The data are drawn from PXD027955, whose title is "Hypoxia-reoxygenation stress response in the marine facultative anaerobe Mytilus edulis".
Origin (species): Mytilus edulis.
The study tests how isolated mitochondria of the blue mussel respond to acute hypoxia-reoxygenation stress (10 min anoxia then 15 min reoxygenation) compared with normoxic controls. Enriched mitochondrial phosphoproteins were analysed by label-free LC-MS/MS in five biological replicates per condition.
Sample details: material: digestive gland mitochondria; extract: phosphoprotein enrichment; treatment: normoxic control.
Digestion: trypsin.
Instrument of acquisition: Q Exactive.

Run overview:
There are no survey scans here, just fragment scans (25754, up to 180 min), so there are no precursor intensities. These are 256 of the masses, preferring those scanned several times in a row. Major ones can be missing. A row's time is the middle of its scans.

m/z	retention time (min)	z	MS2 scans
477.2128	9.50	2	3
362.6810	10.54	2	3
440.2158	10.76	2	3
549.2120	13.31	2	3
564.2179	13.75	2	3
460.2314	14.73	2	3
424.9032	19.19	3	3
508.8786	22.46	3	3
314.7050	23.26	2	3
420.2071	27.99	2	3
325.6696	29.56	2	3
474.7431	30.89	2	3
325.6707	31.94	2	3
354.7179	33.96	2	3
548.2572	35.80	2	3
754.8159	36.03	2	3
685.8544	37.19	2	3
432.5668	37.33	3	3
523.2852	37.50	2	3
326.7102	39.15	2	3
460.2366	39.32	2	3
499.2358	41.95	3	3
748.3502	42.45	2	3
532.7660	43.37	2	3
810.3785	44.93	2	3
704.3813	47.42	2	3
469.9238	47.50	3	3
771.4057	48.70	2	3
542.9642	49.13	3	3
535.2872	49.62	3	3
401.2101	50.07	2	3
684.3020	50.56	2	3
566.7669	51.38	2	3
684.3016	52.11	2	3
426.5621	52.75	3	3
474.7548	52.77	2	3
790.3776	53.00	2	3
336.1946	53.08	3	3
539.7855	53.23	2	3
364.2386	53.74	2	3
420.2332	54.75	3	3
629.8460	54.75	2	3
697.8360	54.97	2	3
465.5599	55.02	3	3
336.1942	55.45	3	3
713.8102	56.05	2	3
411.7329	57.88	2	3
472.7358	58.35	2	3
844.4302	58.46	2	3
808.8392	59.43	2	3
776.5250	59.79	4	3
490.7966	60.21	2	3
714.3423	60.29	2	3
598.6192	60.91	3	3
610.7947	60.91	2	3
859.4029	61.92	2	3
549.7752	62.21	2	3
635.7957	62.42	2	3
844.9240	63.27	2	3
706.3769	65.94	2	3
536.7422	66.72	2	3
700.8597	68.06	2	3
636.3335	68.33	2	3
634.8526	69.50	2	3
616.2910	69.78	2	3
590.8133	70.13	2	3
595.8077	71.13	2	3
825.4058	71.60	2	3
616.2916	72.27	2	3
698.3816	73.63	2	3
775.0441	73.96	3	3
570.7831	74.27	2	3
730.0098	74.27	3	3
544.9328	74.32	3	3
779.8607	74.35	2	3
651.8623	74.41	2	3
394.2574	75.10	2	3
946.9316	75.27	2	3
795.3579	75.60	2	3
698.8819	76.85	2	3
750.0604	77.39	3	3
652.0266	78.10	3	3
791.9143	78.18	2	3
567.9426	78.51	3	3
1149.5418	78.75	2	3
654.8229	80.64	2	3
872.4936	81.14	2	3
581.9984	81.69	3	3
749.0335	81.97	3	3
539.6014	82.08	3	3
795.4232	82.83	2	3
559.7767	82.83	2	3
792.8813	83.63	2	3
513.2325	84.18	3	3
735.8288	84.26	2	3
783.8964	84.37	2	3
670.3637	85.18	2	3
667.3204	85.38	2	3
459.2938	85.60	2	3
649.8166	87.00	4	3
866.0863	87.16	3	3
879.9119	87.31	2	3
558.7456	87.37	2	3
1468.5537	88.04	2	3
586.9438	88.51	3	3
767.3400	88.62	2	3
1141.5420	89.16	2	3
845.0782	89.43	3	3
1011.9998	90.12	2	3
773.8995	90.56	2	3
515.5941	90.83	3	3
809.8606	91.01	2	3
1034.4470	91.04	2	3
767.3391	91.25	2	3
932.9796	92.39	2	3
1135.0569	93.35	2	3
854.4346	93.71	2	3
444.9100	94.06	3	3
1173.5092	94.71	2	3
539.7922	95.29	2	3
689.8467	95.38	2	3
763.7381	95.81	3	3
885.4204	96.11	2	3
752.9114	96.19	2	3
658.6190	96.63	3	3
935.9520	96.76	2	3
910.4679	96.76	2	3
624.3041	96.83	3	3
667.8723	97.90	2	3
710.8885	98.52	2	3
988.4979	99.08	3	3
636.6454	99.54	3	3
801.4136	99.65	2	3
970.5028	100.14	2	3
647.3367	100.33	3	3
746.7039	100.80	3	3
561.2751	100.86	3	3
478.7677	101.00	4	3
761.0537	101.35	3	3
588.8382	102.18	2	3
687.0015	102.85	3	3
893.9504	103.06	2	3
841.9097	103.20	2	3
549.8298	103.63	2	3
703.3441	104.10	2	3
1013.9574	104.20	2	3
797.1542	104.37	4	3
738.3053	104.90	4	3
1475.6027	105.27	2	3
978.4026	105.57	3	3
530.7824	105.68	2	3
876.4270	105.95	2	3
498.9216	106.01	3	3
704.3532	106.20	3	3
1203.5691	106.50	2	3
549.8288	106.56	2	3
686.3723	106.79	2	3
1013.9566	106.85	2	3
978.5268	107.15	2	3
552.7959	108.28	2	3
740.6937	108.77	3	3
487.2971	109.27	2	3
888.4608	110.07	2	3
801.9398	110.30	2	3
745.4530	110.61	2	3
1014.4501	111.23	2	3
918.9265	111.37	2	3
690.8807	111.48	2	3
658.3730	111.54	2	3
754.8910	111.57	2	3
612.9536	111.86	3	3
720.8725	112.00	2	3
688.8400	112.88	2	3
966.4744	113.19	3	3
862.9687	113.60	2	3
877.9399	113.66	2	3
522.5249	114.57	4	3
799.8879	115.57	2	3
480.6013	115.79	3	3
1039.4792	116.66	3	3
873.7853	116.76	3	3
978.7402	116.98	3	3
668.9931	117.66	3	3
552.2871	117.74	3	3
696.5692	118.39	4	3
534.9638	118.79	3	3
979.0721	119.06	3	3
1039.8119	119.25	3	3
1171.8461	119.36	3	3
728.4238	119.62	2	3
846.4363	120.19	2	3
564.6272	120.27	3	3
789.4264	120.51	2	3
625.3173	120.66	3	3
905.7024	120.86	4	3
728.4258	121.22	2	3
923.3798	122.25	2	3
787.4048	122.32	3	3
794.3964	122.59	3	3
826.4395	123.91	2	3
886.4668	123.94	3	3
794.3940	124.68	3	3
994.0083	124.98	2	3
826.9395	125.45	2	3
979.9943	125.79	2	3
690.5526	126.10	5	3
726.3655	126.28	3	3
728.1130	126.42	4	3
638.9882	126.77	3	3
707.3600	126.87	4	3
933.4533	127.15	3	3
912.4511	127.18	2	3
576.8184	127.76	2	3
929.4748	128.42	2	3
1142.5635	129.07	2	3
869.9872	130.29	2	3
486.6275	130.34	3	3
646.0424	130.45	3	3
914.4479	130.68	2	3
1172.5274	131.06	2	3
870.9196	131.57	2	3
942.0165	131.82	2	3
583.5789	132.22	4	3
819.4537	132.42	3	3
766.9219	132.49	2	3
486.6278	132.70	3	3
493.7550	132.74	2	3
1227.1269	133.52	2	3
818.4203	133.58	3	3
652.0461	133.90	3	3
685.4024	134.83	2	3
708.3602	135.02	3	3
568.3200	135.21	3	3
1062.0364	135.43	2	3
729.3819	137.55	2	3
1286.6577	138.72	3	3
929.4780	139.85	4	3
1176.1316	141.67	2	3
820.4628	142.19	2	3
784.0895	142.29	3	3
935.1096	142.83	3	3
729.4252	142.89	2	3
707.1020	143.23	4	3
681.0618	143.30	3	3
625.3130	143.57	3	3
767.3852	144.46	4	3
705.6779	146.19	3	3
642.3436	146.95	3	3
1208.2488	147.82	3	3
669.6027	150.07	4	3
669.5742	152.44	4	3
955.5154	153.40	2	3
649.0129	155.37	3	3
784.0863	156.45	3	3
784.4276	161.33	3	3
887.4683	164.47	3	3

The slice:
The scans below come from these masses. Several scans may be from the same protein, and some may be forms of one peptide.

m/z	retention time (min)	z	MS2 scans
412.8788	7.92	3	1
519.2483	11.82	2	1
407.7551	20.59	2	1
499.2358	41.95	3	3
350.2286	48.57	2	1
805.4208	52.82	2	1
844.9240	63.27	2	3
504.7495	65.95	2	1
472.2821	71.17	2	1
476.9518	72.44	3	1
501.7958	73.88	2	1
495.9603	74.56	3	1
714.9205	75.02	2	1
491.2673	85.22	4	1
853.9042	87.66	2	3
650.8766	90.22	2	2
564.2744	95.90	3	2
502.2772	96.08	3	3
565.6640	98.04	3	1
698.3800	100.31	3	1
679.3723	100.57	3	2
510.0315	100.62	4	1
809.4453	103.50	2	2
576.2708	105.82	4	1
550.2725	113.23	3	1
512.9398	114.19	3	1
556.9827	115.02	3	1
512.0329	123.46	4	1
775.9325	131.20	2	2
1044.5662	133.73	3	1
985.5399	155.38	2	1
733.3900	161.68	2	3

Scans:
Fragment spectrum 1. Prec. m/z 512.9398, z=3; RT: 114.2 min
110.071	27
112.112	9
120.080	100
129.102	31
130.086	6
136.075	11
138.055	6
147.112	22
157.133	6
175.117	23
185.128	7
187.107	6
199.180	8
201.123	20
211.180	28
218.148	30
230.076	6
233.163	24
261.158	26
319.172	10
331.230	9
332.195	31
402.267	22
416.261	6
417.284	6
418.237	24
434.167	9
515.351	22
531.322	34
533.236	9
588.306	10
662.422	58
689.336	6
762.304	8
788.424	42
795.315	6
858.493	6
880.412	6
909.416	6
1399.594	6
Peaks accounted for:
m/z 120.080: Imm-F
m/z 129.102: y1-H2O
m/z 130.086: y1-NH3
m/z 147.112: y1
m/z 157.133: internal LA-CO
m/z 185.128: internal LA
m/z 201.123: y2-NH3
m/z 218.148: y2
m/z 230.076: internal ND
m/z 233.163: internal IF-CO
m/z 261.158: internal IF
m/z 331.230: y3
m/z 332.195: internal FLA
m/z 402.267: y4
m/z 434.167: b4
m/z 515.351: y5
m/z 533.236: b5
m/z 662.422: y6
m/z 762.304: b7
Suggested sequence: TAM(ox)NVNDIFLAIAK
Chance of being right: 99%
Protein: small monomeric GTPase (MEDL_33982, A0A8S3SG42)

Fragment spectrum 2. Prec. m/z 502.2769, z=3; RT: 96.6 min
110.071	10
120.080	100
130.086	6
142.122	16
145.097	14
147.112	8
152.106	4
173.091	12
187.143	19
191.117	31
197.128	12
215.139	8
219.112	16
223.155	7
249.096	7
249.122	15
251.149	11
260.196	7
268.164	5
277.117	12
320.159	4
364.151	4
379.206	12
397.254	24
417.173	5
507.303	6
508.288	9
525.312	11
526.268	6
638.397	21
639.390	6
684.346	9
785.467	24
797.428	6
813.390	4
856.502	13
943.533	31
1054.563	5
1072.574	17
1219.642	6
Peaks accounted for:
m/z 110.071: Imm-H
m/z 120.080: Imm-F
m/z 130.086: y1-NH3
m/z 145.097: internal TA-CO
m/z 147.112: y1
m/z 173.091: internal TA
m/z 187.143: a2
m/z 191.117: internal AF-CO
m/z 197.128: b2-H2O
m/z 215.139: b2
m/z 219.112: internal AF
m/z 223.155: internal HI-CO
m/z 249.122: internal FE-CO
m/z 251.149: internal HI
m/z 260.196: y2
m/z 268.164: b3-H2O
m/z 277.117: internal FE
m/z 320.159: internal TAF
m/z 364.151: internal FES
m/z 379.206: internal LQH
m/z 397.254: y3
m/z 507.303: y4-H2O
m/z 508.288: y4-NH3
m/z 525.312: y4
m/z 638.397: y5
m/z 785.467: y6
m/z 856.502: y7
m/z 943.533: y8
m/z 1054.563: y9-H2O
m/z 1072.574: y9
m/z 1219.642: y10
Suggested sequence: ITAFESAFLQHIK
Chance of being right: 99%
Protein: ATP synthase subunit alpha (MEDL_55948, A0A8S3UNN8)

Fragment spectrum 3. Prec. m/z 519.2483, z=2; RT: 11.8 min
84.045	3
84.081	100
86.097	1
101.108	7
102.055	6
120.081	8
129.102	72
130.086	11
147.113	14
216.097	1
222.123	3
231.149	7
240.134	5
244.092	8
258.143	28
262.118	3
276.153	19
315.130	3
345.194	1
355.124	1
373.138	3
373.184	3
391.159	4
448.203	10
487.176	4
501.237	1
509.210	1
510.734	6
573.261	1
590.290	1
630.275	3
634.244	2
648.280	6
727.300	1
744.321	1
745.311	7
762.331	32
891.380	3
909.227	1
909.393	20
Peaks accounted for:
m/z 84.045: Imm-E-H2O
m/z 84.081: Imm-K-NH3
m/z 101.108: a1
m/z 102.055: Imm-E
m/z 120.081: Imm-F
m/z 129.102: y1-H2O
m/z 130.086: y1-NH3
m/z 147.113: y1
m/z 216.097: internal NE-CO
m/z 244.092: internal NE
m/z 258.143: y2-H2O
m/z 262.118: internal FN
m/z 276.153: y2
m/z 315.130: internal NEA
m/z 373.184: b3-NH3
m/z 391.159: internal FNE
m/z 448.203: y4
m/z 501.237: b4-H2O
m/z 510.734: p-NH3++
m/z 573.261: b5-NH3
m/z 590.290: b5
m/z 630.275: y6-H2O
m/z 648.280: y6
m/z 744.321: b7-H2O
m/z 745.311: b7-NH3
m/z 762.331: b7
m/z 891.380: b8
m/z 909.393: y8
Suggested sequence: KFNEAGDEK
Chance of being right: 99%
Protein: ATP synthase subunit alpha (MEDL_55948, A0A8S3UNN8)

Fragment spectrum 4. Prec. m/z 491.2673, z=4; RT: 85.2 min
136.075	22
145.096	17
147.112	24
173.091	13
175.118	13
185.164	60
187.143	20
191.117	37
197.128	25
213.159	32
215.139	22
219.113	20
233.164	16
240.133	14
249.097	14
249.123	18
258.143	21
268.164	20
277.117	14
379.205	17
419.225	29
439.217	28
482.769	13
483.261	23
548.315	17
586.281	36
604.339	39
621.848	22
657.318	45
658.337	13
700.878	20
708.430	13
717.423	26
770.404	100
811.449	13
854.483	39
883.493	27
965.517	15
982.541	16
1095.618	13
Relative to scan 2, the neutral mass is about 457.23 Da heavier. The peaks in common include scan 2's b2 and y1. Moved by the same mass: that scan's y2 to 717.423 (y6 here), y3 to 854.483 (y7 here), y4 to 982.541 (y8 here), y5 to 1095.618 (y9 here).
Peaks accounted for:
m/z 147.112: y1
m/z 173.091: y3-NH3++
m/z 187.143: a2
m/z 191.117: internal AF-CO
m/z 197.128: b2-H2O
m/z 215.139: b2
m/z 219.113: internal AF
m/z 249.123: internal FE-CO
m/z 258.143: y2-NH3
m/z 268.164: b3-H2O
m/z 277.117: internal FE
m/z 379.205: internal LQH
m/z 419.225: y4
m/z 482.769: y8-H2O++
m/z 483.261: y8-NH3++
m/z 548.315: y9++
m/z 604.339: y5
m/z 621.848: y10++
m/z 700.878: y12++
m/z 717.423: y6
m/z 854.483: y7
m/z 965.517: y8-NH3
m/z 982.541: y8
m/z 1095.618: y9
Suggested sequence: ITAFESAFLQHIK(cam)GSQK
Chance of being right: 75%
Protein: ATP synthase subunit alpha (MEDL_55948, A0A8S3UNN8), if the peptide is right

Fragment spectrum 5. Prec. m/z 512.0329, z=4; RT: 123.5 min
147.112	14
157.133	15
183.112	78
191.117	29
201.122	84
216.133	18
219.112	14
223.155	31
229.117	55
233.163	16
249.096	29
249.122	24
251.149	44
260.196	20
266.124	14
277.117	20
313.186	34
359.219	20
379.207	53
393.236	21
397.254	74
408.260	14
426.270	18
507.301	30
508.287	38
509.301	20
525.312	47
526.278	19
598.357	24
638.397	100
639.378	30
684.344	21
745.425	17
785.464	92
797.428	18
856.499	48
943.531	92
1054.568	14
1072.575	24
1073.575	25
Against scan 2, this peptide measures about 540.29 Da heavier. The peaks in common include that scan's y2, y3, y4, y5, y6, y7, y8 and y9.
Peaks accounted for:
m/z 147.112: y1
m/z 191.117: internal AF-CO
m/z 201.122: a2
m/z 216.133: internal SK
m/z 219.112: internal AF
m/z 223.155: internal HI-CO
m/z 229.117: b2
m/z 249.122: internal FE-CO
m/z 251.149: internal HI
m/z 260.196: y2
m/z 266.124: internal QH
m/z 277.117: internal FE
m/z 313.186: internal PSK
m/z 379.207: internal LQH
m/z 393.236: y6++
m/z 397.254: y3
m/z 426.270: internal PSKI
m/z 507.301: y4-H2O
m/z 508.287: y4-NH3
m/z 525.312: y4
m/z 526.278: internal FLQH
m/z 598.357: internal PSKITA
m/z 638.397: y5
m/z 785.464: y6
m/z 856.499: y7
m/z 943.531: y8
m/z 1054.568: y9-H2O
m/z 1072.575: y9
m/z 1073.575: y9 isotope
Suggested sequence: LDPSKITAFESAFLQHIK
Chance of being right: 99%
Protein: ATP synthase subunit alpha (MEDL_55948, A0A8S3UNN8)

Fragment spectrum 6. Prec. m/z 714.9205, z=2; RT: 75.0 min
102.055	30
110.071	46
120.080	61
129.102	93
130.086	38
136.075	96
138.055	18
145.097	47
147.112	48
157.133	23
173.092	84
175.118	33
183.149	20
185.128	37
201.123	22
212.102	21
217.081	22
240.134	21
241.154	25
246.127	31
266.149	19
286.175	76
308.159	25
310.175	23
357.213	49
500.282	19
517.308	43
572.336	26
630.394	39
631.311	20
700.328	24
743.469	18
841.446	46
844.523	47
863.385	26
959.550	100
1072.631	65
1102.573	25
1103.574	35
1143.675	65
Peaks accounted for:
m/z 129.102: y1-H2O
m/z 130.086: y1-NH3
m/z 145.097: a2
m/z 147.112: y1
m/z 157.133: internal AI-CO
m/z 173.092: b2
m/z 185.128: internal AI
m/z 217.081: internal DT
m/z 286.175: b3
m/z 357.213: b4
m/z 500.282: y4-NH3
m/z 517.308: y4
m/z 572.336: y10++
m/z 630.394: y5
m/z 743.469: y6
m/z 844.523: y7
m/z 959.550: y8
m/z 1072.631: y9
m/z 1143.675: y10
Suggested sequence: TAIAIDTIINQKK
Chance of being right: 99%
Protein: ATP synthase subunit alpha (MEDL_55948, A0A8S3UNN8)

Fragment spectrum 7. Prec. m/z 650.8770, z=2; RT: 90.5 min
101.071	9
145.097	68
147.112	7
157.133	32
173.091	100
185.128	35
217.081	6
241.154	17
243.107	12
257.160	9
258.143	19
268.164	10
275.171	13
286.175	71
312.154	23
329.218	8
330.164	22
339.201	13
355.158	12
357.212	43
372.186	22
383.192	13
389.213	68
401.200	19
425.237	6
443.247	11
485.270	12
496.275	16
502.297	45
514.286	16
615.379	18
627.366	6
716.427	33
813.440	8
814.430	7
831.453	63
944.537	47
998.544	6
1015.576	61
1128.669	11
Against scan 6, this peptide measures about 128.09 Da lighter. Shared peaks include that scan's b2, b3, b4 and y1. Shifted by that mass: that scan's y4 to 389.213 (y3 here), y5 to 502.297 (y4 here), y6 to 615.379 (y5 here), y7 to 716.427 (y6 here), y8 to 831.453 (y7 here).
Peaks accounted for:
m/z 101.071: Imm-Q
m/z 145.097: a2
m/z 147.112: y1
m/z 157.133: internal AI-CO
m/z 173.091: b2
m/z 185.128: internal AI
m/z 217.081: internal DT
m/z 243.107: internal NQ
m/z 257.160: y2-H2O
m/z 258.143: y2-NH3
m/z 268.164: b3-H2O
m/z 275.171: y2
m/z 286.175: b3
m/z 312.154: internal IDT-H2O
m/z 329.218: a4
m/z 330.164: internal IDT
m/z 339.201: b4-H2O
m/z 357.212: b4
m/z 372.186: y3-NH3
m/z 389.213: y3
m/z 401.200: internal AIDT
m/z 443.247: internal IDTI
m/z 485.270: y4-NH3
m/z 502.297: y4
m/z 615.379: y5
m/z 716.427: y6
m/z 813.440: y7-H2O
m/z 814.430: y7-NH3
m/z 831.453: y7
m/z 944.537: y8
m/z 998.544: y9-NH3
m/z 1015.576: y9
Suggested sequence: TAIAIDTIINQK
Chance of being right: 99%
Protein: ATP synthase subunit alpha (MEDL_55948, A0A8S3UNN8)

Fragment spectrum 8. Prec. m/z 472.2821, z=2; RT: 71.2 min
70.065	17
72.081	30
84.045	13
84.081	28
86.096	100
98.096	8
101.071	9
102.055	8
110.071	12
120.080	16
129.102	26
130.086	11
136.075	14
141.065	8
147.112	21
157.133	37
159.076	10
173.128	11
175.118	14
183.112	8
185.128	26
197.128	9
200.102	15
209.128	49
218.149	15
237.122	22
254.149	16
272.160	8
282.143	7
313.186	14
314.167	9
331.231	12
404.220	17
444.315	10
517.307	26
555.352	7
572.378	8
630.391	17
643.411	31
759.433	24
Peaks accounted for:
m/z 84.045: Imm-E-H2O
m/z 86.096: Imm-L/I
m/z 102.055: Imm-E
m/z 157.133: a2
m/z 175.118: y1
m/z 185.128: b2
m/z 254.149: internal LAS-H2O
m/z 272.160: internal LAS
m/z 314.167: b3
m/z 404.220: y4
m/z 517.307: y5
m/z 630.391: y6
m/z 759.433: y7
Suggested sequence: ALEILASAR
Chance of being right: 98%
Protein: Ethylmalonyl-CoA decarboxylase (MEDL_9186, A0A8S3QHA6)

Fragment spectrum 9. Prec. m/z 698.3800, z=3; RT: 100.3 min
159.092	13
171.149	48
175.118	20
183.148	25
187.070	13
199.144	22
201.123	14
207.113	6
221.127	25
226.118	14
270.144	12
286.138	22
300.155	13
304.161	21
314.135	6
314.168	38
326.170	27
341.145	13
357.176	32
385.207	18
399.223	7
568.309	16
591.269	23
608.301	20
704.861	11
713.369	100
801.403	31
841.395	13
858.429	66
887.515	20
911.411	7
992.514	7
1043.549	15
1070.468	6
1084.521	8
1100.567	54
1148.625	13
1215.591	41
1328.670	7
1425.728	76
Peaks accounted for:
m/z 171.149: a2
m/z 175.118: y1
m/z 187.070: internal DA
m/z 199.144: b2
m/z 286.138: internal VDA
m/z 300.155: internal DAL
m/z 304.161: y2
m/z 314.168: b3
m/z 326.170: internal PID
m/z 357.176: internal DALG
m/z 385.207: b4
m/z 399.223: internal VDAL
m/z 568.309: internal PIDGK(cam)
m/z 591.269: y5
m/z 608.301: y11++
m/z 704.861: y13-NH3++
m/z 713.369: y13++
m/z 801.403: y7
m/z 841.395: y8-NH3
m/z 858.429: y8
m/z 1043.549: y9
m/z 1100.567: y10
m/z 1215.591: y11
m/z 1328.670: y12
m/z 1425.728: y13
Suggested sequence: VVDALGIPIDGK(cam)GPLGTEER
Chance of being right: 90%
Protein: ATP synthase subunit alpha (MEDL_55948, A0A8S3UNN8)

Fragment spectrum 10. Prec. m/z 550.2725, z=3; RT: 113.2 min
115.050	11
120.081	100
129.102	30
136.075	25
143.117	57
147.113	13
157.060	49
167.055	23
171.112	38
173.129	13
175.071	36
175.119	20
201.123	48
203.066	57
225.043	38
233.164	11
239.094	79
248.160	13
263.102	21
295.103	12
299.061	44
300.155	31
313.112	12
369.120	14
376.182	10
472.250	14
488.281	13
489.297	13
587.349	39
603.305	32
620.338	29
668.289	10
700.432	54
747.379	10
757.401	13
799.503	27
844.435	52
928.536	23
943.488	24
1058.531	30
Peaks accounted for:
m/z 120.081: Imm-F
m/z 129.102: y1-H2O
m/z 147.113: y1
m/z 175.071: a2
m/z 203.066: b2
m/z 248.160: y2
m/z 313.112: b4-H2O
m/z 472.250: y8++
m/z 489.297: y4
m/z 603.305: y10++
m/z 620.338: y5
m/z 757.401: y6
m/z 844.435: y7
m/z 943.488: y8
m/z 1058.531: y9
Suggested sequence: SDAGLFDVSHMLQTK
Chance of being right: 99%
Protein: Aminomethyltransferase (MEDL_8693, A0A8S3QDV7)

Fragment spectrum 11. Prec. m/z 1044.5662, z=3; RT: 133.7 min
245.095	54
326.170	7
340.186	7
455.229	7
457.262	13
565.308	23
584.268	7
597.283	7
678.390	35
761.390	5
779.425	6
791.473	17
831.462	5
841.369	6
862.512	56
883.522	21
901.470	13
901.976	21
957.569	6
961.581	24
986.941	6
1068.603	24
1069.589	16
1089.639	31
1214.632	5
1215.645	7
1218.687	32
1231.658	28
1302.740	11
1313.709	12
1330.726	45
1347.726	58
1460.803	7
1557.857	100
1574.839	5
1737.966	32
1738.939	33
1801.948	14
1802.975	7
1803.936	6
Peaks accounted for:
m/z 245.095: internal PM(ox)
m/z 326.170: b3-H2O
m/z 340.186: internal PIE
m/z 455.229: internal PM(ox)PI
m/z 457.262: b4
m/z 565.308: y5
m/z 597.283: internal PIEEQ
m/z 678.390: y6
m/z 779.425: y14++
m/z 791.473: y7
m/z 862.512: y8
m/z 883.522: b7
m/z 901.470: y16++
m/z 901.976: y16++ isotope
m/z 961.581: y9
m/z 1068.603: b9
m/z 1089.639: y10
m/z 1214.632: b10-NH3
m/z 1215.645: b10-NH3 isotope
m/z 1218.687: y11
m/z 1231.658: b10
m/z 1302.740: a11
m/z 1313.709: b11-NH3
m/z 1330.726: b11
m/z 1347.726: y12
m/z 1460.803: y13
m/z 1557.857: y14
m/z 1574.839: b13
m/z 1801.948: y16
Suggested sequence: LTELLK(cam)QGQYVPM(ox)PIEEQVAIIYAGVR
Chance of being right: 70%
Protein: ATP synthase subunit alpha (MEDL_55948, A0A8S3UNN8), if the peptide is right

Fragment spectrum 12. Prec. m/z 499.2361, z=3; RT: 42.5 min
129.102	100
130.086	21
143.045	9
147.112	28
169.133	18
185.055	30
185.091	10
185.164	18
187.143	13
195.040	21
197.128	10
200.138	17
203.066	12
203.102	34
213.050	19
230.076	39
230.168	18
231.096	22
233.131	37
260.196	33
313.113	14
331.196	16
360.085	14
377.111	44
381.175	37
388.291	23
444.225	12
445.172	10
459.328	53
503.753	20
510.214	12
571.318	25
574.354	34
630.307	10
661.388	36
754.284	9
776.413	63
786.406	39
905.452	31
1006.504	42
Peaks accounted for:
m/z 129.102: y1-H2O
m/z 130.086: y1-NH3
m/z 147.112: y1
m/z 185.055: internal DS-H2O
m/z 200.138: internal AK
m/z 203.066: internal DS
m/z 203.102: internal TE-CO
m/z 213.050: b2-NH3
m/z 230.076: b2
m/z 230.168: y4++
m/z 231.096: internal TE
m/z 260.196: y2
m/z 313.113: b3-CH4SO
m/z 331.196: y6++
m/z 360.085: b3-NH3
m/z 377.111: b3
m/z 388.291: y3
m/z 444.225: y8-H2O++
m/z 459.328: y4
m/z 503.753: y9++
m/z 574.354: y5
m/z 661.388: y6
m/z 776.413: y7
m/z 905.452: y8
m/z 1006.504: y9
Suggested sequence: DNM(ox)ITEDSDAKLK
Chance of being right: 99%
Protein: ATP synthase subunit alpha (MEDL_55948, A0A8S3UNN8)

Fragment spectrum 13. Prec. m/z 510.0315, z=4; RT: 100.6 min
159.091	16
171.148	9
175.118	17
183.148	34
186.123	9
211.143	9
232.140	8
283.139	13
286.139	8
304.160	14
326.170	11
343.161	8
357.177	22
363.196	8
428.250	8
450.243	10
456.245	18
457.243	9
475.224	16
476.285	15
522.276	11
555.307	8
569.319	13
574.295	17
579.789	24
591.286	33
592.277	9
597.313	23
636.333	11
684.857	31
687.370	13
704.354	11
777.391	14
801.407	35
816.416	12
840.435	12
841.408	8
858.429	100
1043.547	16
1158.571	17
Peaks accounted for:
m/z 171.148: a2
m/z 175.118: y1
m/z 183.148: internal IP-CO
m/z 186.123: internal GK
m/z 211.143: internal IP
m/z 286.139: internal VDA
m/z 304.160: y2
m/z 326.170: internal PID
m/z 357.177: internal DALG
m/z 522.276: y10++
m/z 555.307: b6
m/z 579.789: y11++
m/z 636.333: y12++
m/z 684.857: y13++
m/z 704.354: y6
m/z 801.407: y7
m/z 841.408: y8-NH3
m/z 858.429: y8
m/z 1043.547: y10
m/z 1158.571: y11
Suggested sequence: VVDALGIPIDGKGPLGTEER selected as M+1
Chance of being right: 99%
Protein: ATP synthase subunit alpha (MEDL_55948, A0A8S3UNN8)

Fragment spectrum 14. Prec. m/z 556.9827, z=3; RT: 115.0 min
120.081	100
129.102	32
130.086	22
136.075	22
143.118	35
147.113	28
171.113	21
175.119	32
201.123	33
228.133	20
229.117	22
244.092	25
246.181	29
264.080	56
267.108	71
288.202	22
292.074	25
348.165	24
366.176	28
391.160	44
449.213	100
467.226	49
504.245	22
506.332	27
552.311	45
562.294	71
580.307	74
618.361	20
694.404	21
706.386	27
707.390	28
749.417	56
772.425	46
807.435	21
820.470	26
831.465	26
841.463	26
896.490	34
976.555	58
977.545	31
Peaks accounted for:
m/z 120.081: Imm-F
m/z 129.102: y1-H2O
m/z 130.086: y1-NH3
m/z 143.118: internal LG-CO
m/z 147.113: y1
m/z 171.113: internal LG
m/z 201.123: internal VT
m/z 228.133: internal LN
m/z 229.117: internal EV
m/z 244.092: internal NE
m/z 246.181: y2
m/z 267.108: b2
m/z 348.165: b3-H2O
m/z 366.176: b3
m/z 391.160: internal NEF
m/z 449.213: b4-H2O
m/z 467.226: b4
m/z 504.245: internal LNEF
m/z 506.332: y4
m/z 552.311: a5
m/z 562.294: b5-H2O
m/z 580.307: b5
m/z 749.417: y6
m/z 807.435: b8
Suggested sequence: HEVTILGGLNEFIVK
Chance of being right: 99%
Protein: Ubiquitin-conjugating enzyme E2 H (MEDL_35518, A0A8S3STM3)

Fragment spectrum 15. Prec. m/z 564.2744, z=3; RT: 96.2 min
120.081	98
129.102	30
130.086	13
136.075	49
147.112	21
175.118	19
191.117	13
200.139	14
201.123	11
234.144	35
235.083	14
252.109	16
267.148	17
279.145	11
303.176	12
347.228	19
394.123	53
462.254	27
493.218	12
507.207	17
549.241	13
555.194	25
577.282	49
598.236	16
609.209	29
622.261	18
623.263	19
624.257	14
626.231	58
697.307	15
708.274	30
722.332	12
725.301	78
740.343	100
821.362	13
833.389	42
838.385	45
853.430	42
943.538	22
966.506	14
Peaks accounted for:
m/z 129.102: y1-H2O
m/z 130.086: y1-NH3
m/z 136.075: Imm-Y
m/z 147.112: y1
m/z 201.123: internal LS
m/z 234.144: y2
m/z 347.228: y3
m/z 394.123: internal YDD
m/z 462.254: y4
m/z 507.207: internal IYDD
m/z 555.194: b5
m/z 577.282: y5
m/z 598.236: a6
m/z 609.209: b6-NH3
m/z 626.231: b6
m/z 697.307: a7
m/z 708.274: b7-NH3
m/z 722.332: y6-H2O
m/z 725.301: b7
m/z 740.343: y6
m/z 821.362: b8-NH3
m/z 838.385: b8
m/z 853.430: y7
m/z 966.506: y8
Suggested sequence: DNGMHAVIIYDDLSK
Chance of being right: 99%
Protein: ATP synthase subunit alpha (MEDL_55948, A0A8S3UNN8)

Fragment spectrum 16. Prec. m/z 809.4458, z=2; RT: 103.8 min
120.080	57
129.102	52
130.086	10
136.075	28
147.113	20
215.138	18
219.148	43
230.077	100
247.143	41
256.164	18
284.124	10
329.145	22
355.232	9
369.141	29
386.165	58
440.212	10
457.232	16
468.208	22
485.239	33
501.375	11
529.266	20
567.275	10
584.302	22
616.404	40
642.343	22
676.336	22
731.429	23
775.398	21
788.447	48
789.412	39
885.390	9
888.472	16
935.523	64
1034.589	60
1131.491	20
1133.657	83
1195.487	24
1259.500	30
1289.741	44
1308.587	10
Peaks accounted for:
m/z 120.080: Imm-F
m/z 129.102: y1-H2O
m/z 130.086: y1-NH3
m/z 147.113: y1
m/z 219.148: internal VF-CO
m/z 230.077: b2
m/z 247.143: internal VF
m/z 256.164: internal VGV
m/z 329.145: b3
m/z 355.232: internal VGVV
m/z 369.141: b4-NH3
m/z 386.165: b4
m/z 468.208: b5-NH3
m/z 485.239: b5
m/z 501.375: y4
m/z 567.275: b6-NH3
m/z 584.302: b6
m/z 616.404: y5
m/z 731.429: y6
m/z 788.447: y7
m/z 935.523: y8
m/z 1034.589: y9
m/z 1133.657: y10
m/z 1289.741: y12
Suggested sequence: DNVGVVVFGN(deam)DKLIK
Chance of being right: 99%
Protein: ATP synthase subunit alpha (MEDL_55948, A0A8S3UNN8)

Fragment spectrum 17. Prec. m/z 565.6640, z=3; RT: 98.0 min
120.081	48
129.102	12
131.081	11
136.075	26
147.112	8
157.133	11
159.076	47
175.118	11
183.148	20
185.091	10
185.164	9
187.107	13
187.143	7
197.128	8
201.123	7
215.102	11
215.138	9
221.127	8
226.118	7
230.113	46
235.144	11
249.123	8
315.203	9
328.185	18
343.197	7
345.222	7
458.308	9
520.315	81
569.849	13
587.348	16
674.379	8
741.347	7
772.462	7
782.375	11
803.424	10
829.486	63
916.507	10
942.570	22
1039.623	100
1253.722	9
Peaks accounted for:
m/z 131.081: a2
m/z 159.076: b2
m/z 175.118: y1
m/z 187.107: internal VD-CO
m/z 197.128: internal VP
m/z 215.102: internal VD
m/z 230.113: b3
m/z 315.203: a4
m/z 328.185: internal IVD
m/z 343.197: b4
m/z 345.222: y3
m/z 458.308: y4
m/z 520.315: y9++
m/z 569.849: y10++
m/z 587.348: y5
m/z 772.462: y6
m/z 829.486: y7
m/z 942.570: y8
m/z 1039.623: y9
m/z 1253.722: y11
Suggested sequence: TGAIVDVPIGK(cam)EILGR
Chance of being right: 90%
Protein: ATP synthase subunit alpha (MEDL_55948, A0A8S3UNN8)

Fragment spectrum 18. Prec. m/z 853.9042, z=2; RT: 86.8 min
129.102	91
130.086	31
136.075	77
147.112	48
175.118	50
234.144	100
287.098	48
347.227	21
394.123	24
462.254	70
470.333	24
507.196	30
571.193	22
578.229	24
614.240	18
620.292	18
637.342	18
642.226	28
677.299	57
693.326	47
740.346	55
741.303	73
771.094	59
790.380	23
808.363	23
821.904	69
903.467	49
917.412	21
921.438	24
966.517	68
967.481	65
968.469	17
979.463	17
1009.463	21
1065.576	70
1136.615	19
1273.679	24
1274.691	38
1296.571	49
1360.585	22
Against scan 15, the neutral mass is about 15.99 Da heavier. Recurring here: that scan's y1, y2, y3, y4, y6 and y8. Shifted by that mass: scan 15's b5 to 571.193, b6 to 642.226, b7 to 741.303.
Peaks accounted for:
m/z 129.102: y1-H2O
m/z 130.086: y1-NH3
m/z 136.075: Imm-Y
m/z 147.112: y1
m/z 234.144: y2
m/z 287.098: b3
m/z 347.227: y3
m/z 394.123: internal YDD
m/z 462.254: y4
m/z 507.196: b5-CH4SO
m/z 571.193: b5
m/z 578.229: b6-CH4SO
m/z 637.342: y11++
m/z 642.226: b6
m/z 677.299: b7-CH4SO
m/z 740.346: y6
m/z 741.303: b7
m/z 790.380: b8-CH4SO
m/z 821.904: p-CH4SO++
m/z 903.467: b9-CH4SO
m/z 966.517: y8
m/z 967.481: b9
m/z 1065.576: y9
m/z 1136.615: y10
m/z 1273.679: y11
m/z 1360.585: b12
Suggested sequence: DNGM(ox)HAVIIYDDLSK
Chance of being right: 99%
Protein: ATP synthase subunit alpha (MEDL_55948, A0A8S3UNN8)

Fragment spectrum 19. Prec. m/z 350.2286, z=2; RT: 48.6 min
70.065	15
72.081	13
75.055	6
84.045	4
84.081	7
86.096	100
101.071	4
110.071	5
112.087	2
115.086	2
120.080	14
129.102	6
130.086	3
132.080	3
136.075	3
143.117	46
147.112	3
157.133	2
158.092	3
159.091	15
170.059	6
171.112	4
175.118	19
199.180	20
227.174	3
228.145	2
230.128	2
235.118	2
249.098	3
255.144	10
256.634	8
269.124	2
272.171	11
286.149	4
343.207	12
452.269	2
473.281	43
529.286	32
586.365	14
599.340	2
Peaks accounted for:
m/z 86.096: Imm-L/I
m/z 112.087: Imm-R-NH3
m/z 143.117: internal IG-CO
m/z 158.092: y1-NH3
m/z 171.112: internal IG
m/z 175.118: y1
m/z 199.180: a2
m/z 227.174: b2
m/z 228.145: y2-H2O
m/z 286.149: y3-NH3
m/z 473.281: y5
m/z 586.365: y6
Suggested sequence: LIGLGAR
Chance of being right: 95%
Protein: Aminomethyltransferase (MEDL_8693, A0A8S3QDV7)

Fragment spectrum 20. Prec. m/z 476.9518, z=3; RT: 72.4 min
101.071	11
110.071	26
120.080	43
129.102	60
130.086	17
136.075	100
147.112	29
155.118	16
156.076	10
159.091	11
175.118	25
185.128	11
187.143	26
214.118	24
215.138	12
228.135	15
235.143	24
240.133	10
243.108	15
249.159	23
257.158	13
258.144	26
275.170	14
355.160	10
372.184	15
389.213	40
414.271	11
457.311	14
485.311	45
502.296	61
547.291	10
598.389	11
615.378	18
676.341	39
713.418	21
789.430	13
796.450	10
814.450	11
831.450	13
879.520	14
Compared with scan 7, the neutral mass is about 128.09 Da heavier. The peaks in common include scan 7's y1, y2, y3, y4, y5 and y7. Moved by the same mass: that scan's b3 to 414.271 (b4 here), b4 to 485.311 (b5 here).
Peaks accounted for:
m/z 101.071: Imm-Q
m/z 129.102: y1-H2O
m/z 130.086: y1-NH3
m/z 147.112: y1
m/z 257.158: y2-H2O
m/z 258.144: y2-NH3
m/z 275.170: y2
m/z 372.184: y3-NH3
m/z 389.213: y3
m/z 414.271: b4
m/z 457.311: a5
m/z 485.311: b5
m/z 502.296: y4
m/z 598.389: b6
m/z 615.378: y5
m/z 713.418: b7
m/z 796.450: b8-H2O
m/z 831.450: y7
Suggested sequence: KTAIAIDTIINQK
Chance of being right: 99%
Protein: ATP synthase subunit alpha (MEDL_55948, A0A8S3UNN8)

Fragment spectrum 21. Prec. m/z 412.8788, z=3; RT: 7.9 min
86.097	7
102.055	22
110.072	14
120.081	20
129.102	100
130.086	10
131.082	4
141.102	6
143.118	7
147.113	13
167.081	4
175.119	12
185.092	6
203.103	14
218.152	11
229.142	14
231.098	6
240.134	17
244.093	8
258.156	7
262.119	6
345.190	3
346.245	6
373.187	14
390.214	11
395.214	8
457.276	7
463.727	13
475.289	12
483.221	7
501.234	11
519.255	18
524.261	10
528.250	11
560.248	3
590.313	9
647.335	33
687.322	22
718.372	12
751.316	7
Against scan 3, this peptide measures about 199.13 Da heavier. Shared peaks include scan 3's y1. Shifted by that mass: that scan's y2 to 475.289 (y4 here), y4 to 647.335 (y6 here).
Peaks accounted for:
m/z 102.055: Imm-E
m/z 120.081: Imm-F
m/z 129.102: y1-H2O
m/z 130.086: y1-NH3
m/z 147.113: y1
m/z 218.152: y2
m/z 229.142: y4-H2O++
m/z 244.093: internal AGD
m/z 258.156: b2-H2O
m/z 346.245: y3
m/z 373.187: b3-NH3
m/z 390.214: b3
m/z 457.276: y4-H2O
m/z 475.289: y4
m/z 501.234: b9-H2O++
m/z 519.255: b4
m/z 590.313: y5
m/z 647.335: y6
m/z 718.372: y7
Suggested sequence: KFNEAGDEKAK
Chance of being right: 99%
Protein: ATP synthase subunit alpha (MEDL_55948, A0A8S3UNN8)

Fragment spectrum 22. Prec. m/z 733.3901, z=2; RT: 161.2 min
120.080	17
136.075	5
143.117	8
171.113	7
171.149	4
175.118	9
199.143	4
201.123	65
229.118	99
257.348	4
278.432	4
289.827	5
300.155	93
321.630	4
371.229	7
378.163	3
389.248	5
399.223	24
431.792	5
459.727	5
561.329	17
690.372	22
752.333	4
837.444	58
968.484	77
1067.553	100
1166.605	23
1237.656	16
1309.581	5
Peaks accounted for: no ion series assigned
Suggested sequence: no reliable match

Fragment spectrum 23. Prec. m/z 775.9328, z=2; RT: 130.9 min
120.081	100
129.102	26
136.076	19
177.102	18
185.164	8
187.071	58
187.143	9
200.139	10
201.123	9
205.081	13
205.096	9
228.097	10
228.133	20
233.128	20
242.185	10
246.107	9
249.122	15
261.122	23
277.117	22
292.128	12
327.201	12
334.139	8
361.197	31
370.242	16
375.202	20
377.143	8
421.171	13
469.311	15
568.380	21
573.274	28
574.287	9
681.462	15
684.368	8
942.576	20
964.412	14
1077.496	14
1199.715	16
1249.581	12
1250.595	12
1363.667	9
Peaks accounted for:
m/z 120.081: Imm-F
m/z 177.102: internal GF-CO
m/z 187.071: y2-H2O
m/z 200.139: internal QV-CO
m/z 201.123: internal LS
m/z 205.081: y2
m/z 205.096: internal GF
m/z 228.133: internal QV
m/z 242.185: b2
m/z 249.122: internal FE-CO
m/z 277.117: internal FE
m/z 292.128: internal SGF
m/z 327.201: internal QVV
m/z 334.139: y3-H2O
m/z 370.242: b3
m/z 375.202: internal LNF
m/z 421.171: internal SGFE
m/z 469.311: b4
m/z 568.380: b5
m/z 681.462: b6
m/z 942.576: b8
m/z 1199.715: b11
Suggested sequence: LKQVVLNFLSGFEG
Chance of being right: 99%
Protein: ATP synthase subunit alpha (MEDL_55948, A0A8S3UNN8)

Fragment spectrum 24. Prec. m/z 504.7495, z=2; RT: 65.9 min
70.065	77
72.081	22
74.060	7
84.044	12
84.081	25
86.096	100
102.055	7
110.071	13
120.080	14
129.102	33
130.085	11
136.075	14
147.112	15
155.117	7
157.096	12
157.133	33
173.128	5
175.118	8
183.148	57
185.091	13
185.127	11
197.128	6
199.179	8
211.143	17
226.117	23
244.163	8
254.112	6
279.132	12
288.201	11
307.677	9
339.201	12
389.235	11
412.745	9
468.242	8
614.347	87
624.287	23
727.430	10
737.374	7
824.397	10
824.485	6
Peaks accounted for:
m/z 70.065: Imm-P
m/z 86.096: Imm-L/I
m/z 120.080: Imm-F
m/z 157.096: a2
m/z 175.118: y1
m/z 185.091: b2
m/z 254.112: b3-H2O
m/z 624.287: y5
m/z 737.374: y6
m/z 824.397: y7
Suggested sequence: SPSIGFMNR
Chance of being right: 99%
Protein: Ubiquitin-conjugating enzyme E2 H (MEDL_35518, A0A8S3STM3)
Likely interfering peptide: LAPLPQIEK, charge 2, m/z 504.81; its peaks: y1 147.112, b2 185.127, y3 389.235, y5 614.347, y6 727.430, y7 824.485

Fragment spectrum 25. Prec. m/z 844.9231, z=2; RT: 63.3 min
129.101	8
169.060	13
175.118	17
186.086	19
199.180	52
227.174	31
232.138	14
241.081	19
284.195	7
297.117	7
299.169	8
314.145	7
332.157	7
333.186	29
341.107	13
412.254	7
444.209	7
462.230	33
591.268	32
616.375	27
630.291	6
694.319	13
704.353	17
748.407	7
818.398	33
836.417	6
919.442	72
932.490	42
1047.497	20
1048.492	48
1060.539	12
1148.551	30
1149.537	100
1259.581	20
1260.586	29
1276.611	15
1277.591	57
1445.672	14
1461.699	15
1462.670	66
Peaks accounted for:
m/z 175.118: y1
m/z 186.086: internal GQ
m/z 199.180: a2
m/z 227.174: b2
m/z 232.138: y2
m/z 284.195: b3
m/z 299.169: internal LGQ
m/z 314.145: internal GQQ
m/z 333.186: y3
m/z 412.254: b4
m/z 462.230: y4
m/z 591.268: y5
m/z 630.291: y11-H2O++
m/z 694.319: y12-H2O++
m/z 704.353: y6
m/z 818.398: y7
m/z 836.417: p-NH3++
m/z 919.442: y8
m/z 1048.492: y9
m/z 1149.537: y10
m/z 1259.581: y11-H2O
m/z 1260.586: y11-H2O isotope
m/z 1277.591: y11
m/z 1462.670: y13
Suggested sequence: ILGQQTQ(deam)TNLEETGR
Chance of being right: 70%
Lower-ranked matches: ILGQQ(deam)TQTNLEETGR 30%
Protein: ATP synthase subunit alpha (MEDL_55948, A0A8S3UNN8)

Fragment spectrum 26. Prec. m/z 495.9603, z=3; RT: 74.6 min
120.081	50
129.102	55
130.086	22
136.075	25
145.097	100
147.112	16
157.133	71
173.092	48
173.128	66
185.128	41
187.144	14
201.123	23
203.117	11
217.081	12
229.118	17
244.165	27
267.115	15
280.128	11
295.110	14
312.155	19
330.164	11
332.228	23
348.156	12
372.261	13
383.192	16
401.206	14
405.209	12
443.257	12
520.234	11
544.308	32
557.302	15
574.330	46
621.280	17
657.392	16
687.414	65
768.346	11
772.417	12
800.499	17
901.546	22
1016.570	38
Relative to scan 6, the neutral mass is about 57.03 Da heavier. The peaks in common include scan 6's b2 and y1. Moved by the same mass: that scan's y4 to 574.330, y5 to 687.414, y6 to 800.499, y7 to 901.546, y8 to 1016.570.
Peaks accounted for:
m/z 129.102: y1-H2O
m/z 130.086: y1-NH3
m/z 145.097: a2
m/z 147.112: y1
m/z 157.133: internal AI-CO
m/z 173.092: b2
m/z 185.128: internal AI
m/z 201.123: internal ID-CO
m/z 217.081: internal DT
m/z 229.118: internal ID
m/z 312.155: internal IDT-H2O
m/z 330.164: internal IDT
m/z 332.228: y2
m/z 401.206: internal AIDT
m/z 443.257: y3-NH3
m/z 557.302: y4-NH3
m/z 574.330: y4
m/z 657.392: y11++
m/z 687.414: y5
m/z 800.499: y6
m/z 901.546: y7
m/z 1016.570: y8
Suggested sequence: TAIAIDTIINQK(cam)K
Chance of being right: 90%
Protein: ATP synthase subunit alpha (MEDL_55948, A0A8S3UNN8)

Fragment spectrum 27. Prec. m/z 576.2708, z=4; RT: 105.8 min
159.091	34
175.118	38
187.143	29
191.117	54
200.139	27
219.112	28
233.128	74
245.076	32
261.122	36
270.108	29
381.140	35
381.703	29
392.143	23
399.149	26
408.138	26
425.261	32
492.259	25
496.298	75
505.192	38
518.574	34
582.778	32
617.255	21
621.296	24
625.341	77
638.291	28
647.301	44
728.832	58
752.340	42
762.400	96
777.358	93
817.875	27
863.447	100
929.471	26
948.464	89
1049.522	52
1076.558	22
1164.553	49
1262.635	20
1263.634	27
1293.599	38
Peaks accounted for: no ion series assigned
Suggested sequence: unidentified

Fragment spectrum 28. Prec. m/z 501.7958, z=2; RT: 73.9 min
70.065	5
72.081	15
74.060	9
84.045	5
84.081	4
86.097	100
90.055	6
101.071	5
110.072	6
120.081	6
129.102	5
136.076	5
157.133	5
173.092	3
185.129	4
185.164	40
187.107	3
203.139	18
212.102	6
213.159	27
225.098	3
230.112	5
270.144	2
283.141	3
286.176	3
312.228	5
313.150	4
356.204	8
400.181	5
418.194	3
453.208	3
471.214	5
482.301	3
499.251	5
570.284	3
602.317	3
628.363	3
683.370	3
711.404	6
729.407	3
Peaks accounted for:
m/z 72.081: Imm-V
m/z 74.060: Imm-T
m/z 84.045: Imm-Q-NH3
m/z 86.097: Imm-L/I
m/z 90.055: y1
m/z 101.071: Imm-Q
m/z 173.092: internal TA
m/z 185.129: y2-H2O
m/z 185.164: a2
m/z 187.107: internal VS
m/z 203.139: y2
m/z 212.102: internal TQ-H2O
m/z 213.159: b2
m/z 230.112: internal TQ
m/z 286.176: internal VVS
m/z 312.228: b3
m/z 418.194: internal STQT
m/z 482.301: b5-H2O
m/z 628.363: b6
m/z 711.404: b7-H2O
m/z 729.407: b7
Suggested sequence: LVVSTQTALA
Chance of being right: 90%
Protein: Albumin (ALB, P02769, Bos taurus), a common contaminant

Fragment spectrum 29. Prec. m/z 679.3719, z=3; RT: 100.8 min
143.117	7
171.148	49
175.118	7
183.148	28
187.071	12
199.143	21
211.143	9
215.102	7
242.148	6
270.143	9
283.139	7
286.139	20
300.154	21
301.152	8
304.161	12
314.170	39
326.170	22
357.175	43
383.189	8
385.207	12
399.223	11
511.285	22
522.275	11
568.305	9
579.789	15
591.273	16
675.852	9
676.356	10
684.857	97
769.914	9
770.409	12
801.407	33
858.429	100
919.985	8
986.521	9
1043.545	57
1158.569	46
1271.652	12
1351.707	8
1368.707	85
Relative to scan 9, the neutral mass is about 57.02 Da lighter. Recurring here: scan 9's b2, b3, b4, y1, y2, y5, y7 and y8. Shifted by that mass, divided by the ion's charge: scan 9's y9 to 986.521, y10 to 1043.545, y11 to 1158.569, y11++ to 579.789, y12 to 1271.652.
Peaks accounted for:
m/z 171.148: a2
m/z 175.118: y1
m/z 183.148: internal IP-CO
m/z 187.071: internal DA
m/z 199.143: b2
m/z 211.143: internal IP
m/z 215.102: internal VD
m/z 242.148: internal ALG
m/z 286.139: internal VDA
m/z 300.154: internal DAL
m/z 301.152: internal DGK
m/z 304.161: y2
m/z 314.170: b3
m/z 326.170: internal PID
m/z 357.175: internal DALG
m/z 383.189: internal PIDG
m/z 385.207: b4
m/z 399.223: internal VDAL
m/z 511.285: internal PIDGK
m/z 522.275: y10++
m/z 568.305: internal PIDGKG
m/z 579.789: y11++
m/z 591.273: y5
m/z 675.852: y13-H2O++
m/z 676.356: y13-H2O++ isotope
m/z 684.857: y13++
m/z 769.914: y15++
m/z 770.409: y15++ isotope
m/z 801.407: y7
m/z 858.429: y8
m/z 986.521: y9
m/z 1043.545: y10
m/z 1158.569: y11
m/z 1271.652: y12
m/z 1368.707: y13
Suggested sequence: VVDALGIPIDGKGPLGTEER
Chance of being right: 99%
Protein: ATP synthase subunit alpha (MEDL_55948, A0A8S3UNN8)

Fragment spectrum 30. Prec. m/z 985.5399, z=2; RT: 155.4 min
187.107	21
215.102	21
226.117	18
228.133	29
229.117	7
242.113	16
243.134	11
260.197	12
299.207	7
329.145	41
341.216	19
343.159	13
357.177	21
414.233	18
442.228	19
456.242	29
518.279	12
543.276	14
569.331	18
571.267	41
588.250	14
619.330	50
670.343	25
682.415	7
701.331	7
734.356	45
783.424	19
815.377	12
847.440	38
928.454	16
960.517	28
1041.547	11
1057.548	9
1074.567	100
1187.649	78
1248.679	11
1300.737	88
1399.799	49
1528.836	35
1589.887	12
Peaks accounted for:
m/z 187.107: a2
m/z 215.102: b2
m/z 228.133: internal IN
m/z 229.117: internal EV
m/z 243.134: internal LE
m/z 260.197: y2
m/z 329.145: b4
m/z 341.216: internal LIN
m/z 357.177: internal GGLE
m/z 414.233: a5
m/z 442.228: b5
m/z 456.242: internal NLLD
m/z 518.279: y4
m/z 543.276: a6
m/z 571.267: b6
m/z 619.330: y5
m/z 670.343: b7
m/z 734.356: y6
m/z 783.424: b8
m/z 847.440: y7
m/z 960.517: y8
m/z 1057.548: y9-NH3
m/z 1074.567: y9
m/z 1187.649: y10
m/z 1300.737: y11
m/z 1399.799: y12
m/z 1528.836: y13
Suggested sequence: DVGGLEVLINLLDTEEIK
Chance of being right: 99%
Protein: ARMC4 (MEDL_50782, A0A8S3U380)

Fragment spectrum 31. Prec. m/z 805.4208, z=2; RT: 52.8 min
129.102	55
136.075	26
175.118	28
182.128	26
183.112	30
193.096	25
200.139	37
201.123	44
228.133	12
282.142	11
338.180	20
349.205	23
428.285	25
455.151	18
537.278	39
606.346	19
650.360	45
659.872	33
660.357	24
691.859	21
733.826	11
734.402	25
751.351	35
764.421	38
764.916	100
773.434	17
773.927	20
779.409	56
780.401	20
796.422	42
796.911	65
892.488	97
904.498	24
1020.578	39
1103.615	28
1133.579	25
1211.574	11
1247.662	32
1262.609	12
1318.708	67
Peaks accounted for:
m/z 136.075: Imm-Y
m/z 175.118: y1
m/z 200.139: a2
m/z 228.133: b2
m/z 282.142: b3-NH3
m/z 338.180: y2
m/z 537.278: y4
m/z 650.360: y5
m/z 691.859: y12++
m/z 779.409: y6
m/z 796.422: p-H2O++
m/z 796.911: p-NH3++
m/z 892.488: y7
m/z 1020.578: y8
m/z 1103.615: y9-CH4SO
m/z 1247.662: y11-CH4SO
m/z 1318.708: y12-CH4SO
Suggested sequence: QVAGSM(ox)KLELAQYR
Chance of being right: 99%
Protein: ATP synthase subunit alpha (MEDL_55948, A0A8S3UNN8)
Likely interfering peptide: GYQENDAVQSAVTTK, charge 2, m/z 805.88; its peaks: y3 349.205, y6 606.346, y7 734.402, y11 1133.579

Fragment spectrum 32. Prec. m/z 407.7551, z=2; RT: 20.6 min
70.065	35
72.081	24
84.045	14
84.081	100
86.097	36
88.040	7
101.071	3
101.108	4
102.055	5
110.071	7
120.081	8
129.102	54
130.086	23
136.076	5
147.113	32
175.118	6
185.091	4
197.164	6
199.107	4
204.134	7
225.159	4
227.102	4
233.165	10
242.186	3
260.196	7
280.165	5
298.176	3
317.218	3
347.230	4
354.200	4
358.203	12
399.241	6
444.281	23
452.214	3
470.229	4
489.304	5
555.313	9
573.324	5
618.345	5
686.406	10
Peaks accounted for:
m/z 70.065: Imm-P
m/z 84.045: Imm-E-H2O
m/z 84.081: Imm-K-NH3
m/z 86.097: Imm-L/I
m/z 101.108: a1
m/z 102.055: Imm-E
m/z 129.102: y1-H2O
m/z 130.086: y1-NH3
m/z 147.113: y1
m/z 225.159: b2-NH3
m/z 242.186: b2
m/z 260.196: y2
m/z 280.165: internal PSL-H2O
m/z 298.176: internal PSL
m/z 347.230: y3
m/z 354.200: b3-NH3
m/z 399.241: p-NH3++
m/z 444.281: y4
m/z 555.313: b5
m/z 573.324: y5
m/z 686.406: y6
Suggested sequence: KLEPSLK
Chance of being right: 99%
Protein: ARMC4 (MEDL_50782, A0A8S3U380)

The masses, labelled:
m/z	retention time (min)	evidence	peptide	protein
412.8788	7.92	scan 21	KFNEAGDEKAK	ATP synthase subunit alpha (A0A8S3UNN8)
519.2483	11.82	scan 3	KFNEAGDEK	ATP synthase subunit alpha (A0A8S3UNN8)
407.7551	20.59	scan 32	KLEPSLK	ARMC4 (A0A8S3U380)
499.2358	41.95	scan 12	DNM(ox)ITEDSDAKLK	ATP synthase subunit alpha (A0A8S3UNN8)
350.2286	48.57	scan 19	LIGLGAR	Aminomethyltransferase (A0A8S3QDV7)
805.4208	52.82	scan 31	QVAGSM(ox)KLELAQYR	ATP synthase subunit alpha (A0A8S3UNN8)
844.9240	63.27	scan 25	ILGQQTQ(deam)TNLEETGR (site uncertain)	ATP synthase subunit alpha (A0A8S3UNN8)
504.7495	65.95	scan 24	SPSIGFMNR	Ubiquitin-conjugating enzyme E2 H (A0A8S3STM3)
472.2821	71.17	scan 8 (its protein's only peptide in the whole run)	ALEILASAR	Ethylmalonyl-CoA decarboxylase (A0A8S3QHA6) (rests on one peptide)
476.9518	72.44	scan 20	KTAIAIDTIINQK	ATP synthase subunit alpha (A0A8S3UNN8)
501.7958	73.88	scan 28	LVVSTQTALA	ALB of Bos taurus, a contaminant
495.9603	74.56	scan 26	TAIAIDTIINQK(cam)K	ATP synthase subunit alpha (A0A8S3UNN8)
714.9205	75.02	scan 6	TAIAIDTIINQKK	ATP synthase subunit alpha (A0A8S3UNN8)
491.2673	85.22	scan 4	ITAFESAFLQHIK(cam)GSQK (uncertain)	ATP synthase subunit alpha (A0A8S3UNN8), if the peptide is right
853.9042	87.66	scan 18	DNGM(ox)HAVIIYDDLSK	ATP synthase subunit alpha (A0A8S3UNN8)
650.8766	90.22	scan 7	TAIAIDTIINQK	ATP synthase subunit alpha (A0A8S3UNN8)
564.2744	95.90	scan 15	DNGMHAVIIYDDLSK	ATP synthase subunit alpha (A0A8S3UNN8)
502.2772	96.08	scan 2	ITAFESAFLQHIK	ATP synthase subunit alpha (A0A8S3UNN8)
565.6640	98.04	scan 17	TGAIVDVPIGK(cam)EILGR	ATP synthase subunit alpha (A0A8S3UNN8)
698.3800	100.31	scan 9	VVDALGIPIDGK(cam)GPLGTEER	ATP synthase subunit alpha (A0A8S3UNN8)
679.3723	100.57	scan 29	VVDALGIPIDGKGPLGTEER	ATP synthase subunit alpha (A0A8S3UNN8)
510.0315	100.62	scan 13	VVDALGIPIDGKGPLGTEER selected as M+1	ATP synthase subunit alpha (A0A8S3UNN8)
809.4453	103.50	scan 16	DNVGVVVFGN(deam)DKLIK	ATP synthase subunit alpha (A0A8S3UNN8)
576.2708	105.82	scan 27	unassigned	-
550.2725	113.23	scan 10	SDAGLFDVSHMLQTK	Aminomethyltransferase (A0A8S3QDV7)
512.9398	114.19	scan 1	TAM(ox)NVNDIFLAIAK	small monomeric GTPase (A0A8S3SG42)
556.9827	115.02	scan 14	HEVTILGGLNEFIVK	Ubiquitin-conjugating enzyme E2 H (A0A8S3STM3)
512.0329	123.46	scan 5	LDPSKITAFESAFLQHIK	ATP synthase subunit alpha (A0A8S3UNN8)
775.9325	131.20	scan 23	LKQVVLNFLSGFEG	ATP synthase subunit alpha (A0A8S3UNN8)
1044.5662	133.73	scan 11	LTELLK(cam)QGQYVPM(ox)PIEEQVAIIYAGVR (uncertain)	ATP synthase subunit alpha (A0A8S3UNN8), if the peptide is right
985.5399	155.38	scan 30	DVGGLEVLINLLDTEEIK	ARMC4 (A0A8S3U380)
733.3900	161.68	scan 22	unassigned	-

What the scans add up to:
- Scans 2, 3, 5, 6, 7, 9, 12, 13, 15, 16, 17, 18, 20, 21, 23, 25, 26, 29 and 31: 15 peptides of ATP synthase subunit alpha (MEDL_55948, A0A8S3UNN8). These scans cover residues 57-71, 111-125, 133-168, 217-240, 301-315, 427-440, 498-515 and 528-552 of its 552 residues. Scans 4 and 11 may belong here too.
- Scans 10 and 19: 2 peptides of Aminomethyltransferase (MEDL_8693, A0A8S3QDV7). These scans cover residues 72-86 and 255-261 of its 403 residues.
- Scans 14 and 24: 2 peptides of Ubiquitin-conjugating enzyme E2 H (MEDL_35518, A0A8S3STM3). These scans cover residues 23-37 and 65-73 of its 181 residues.
- Scans 30 and 32: 2 peptides of ARMC4 (MEDL_50782, A0A8S3U380). These scans cover residues 369-375 and 486-503 of its 525 residues.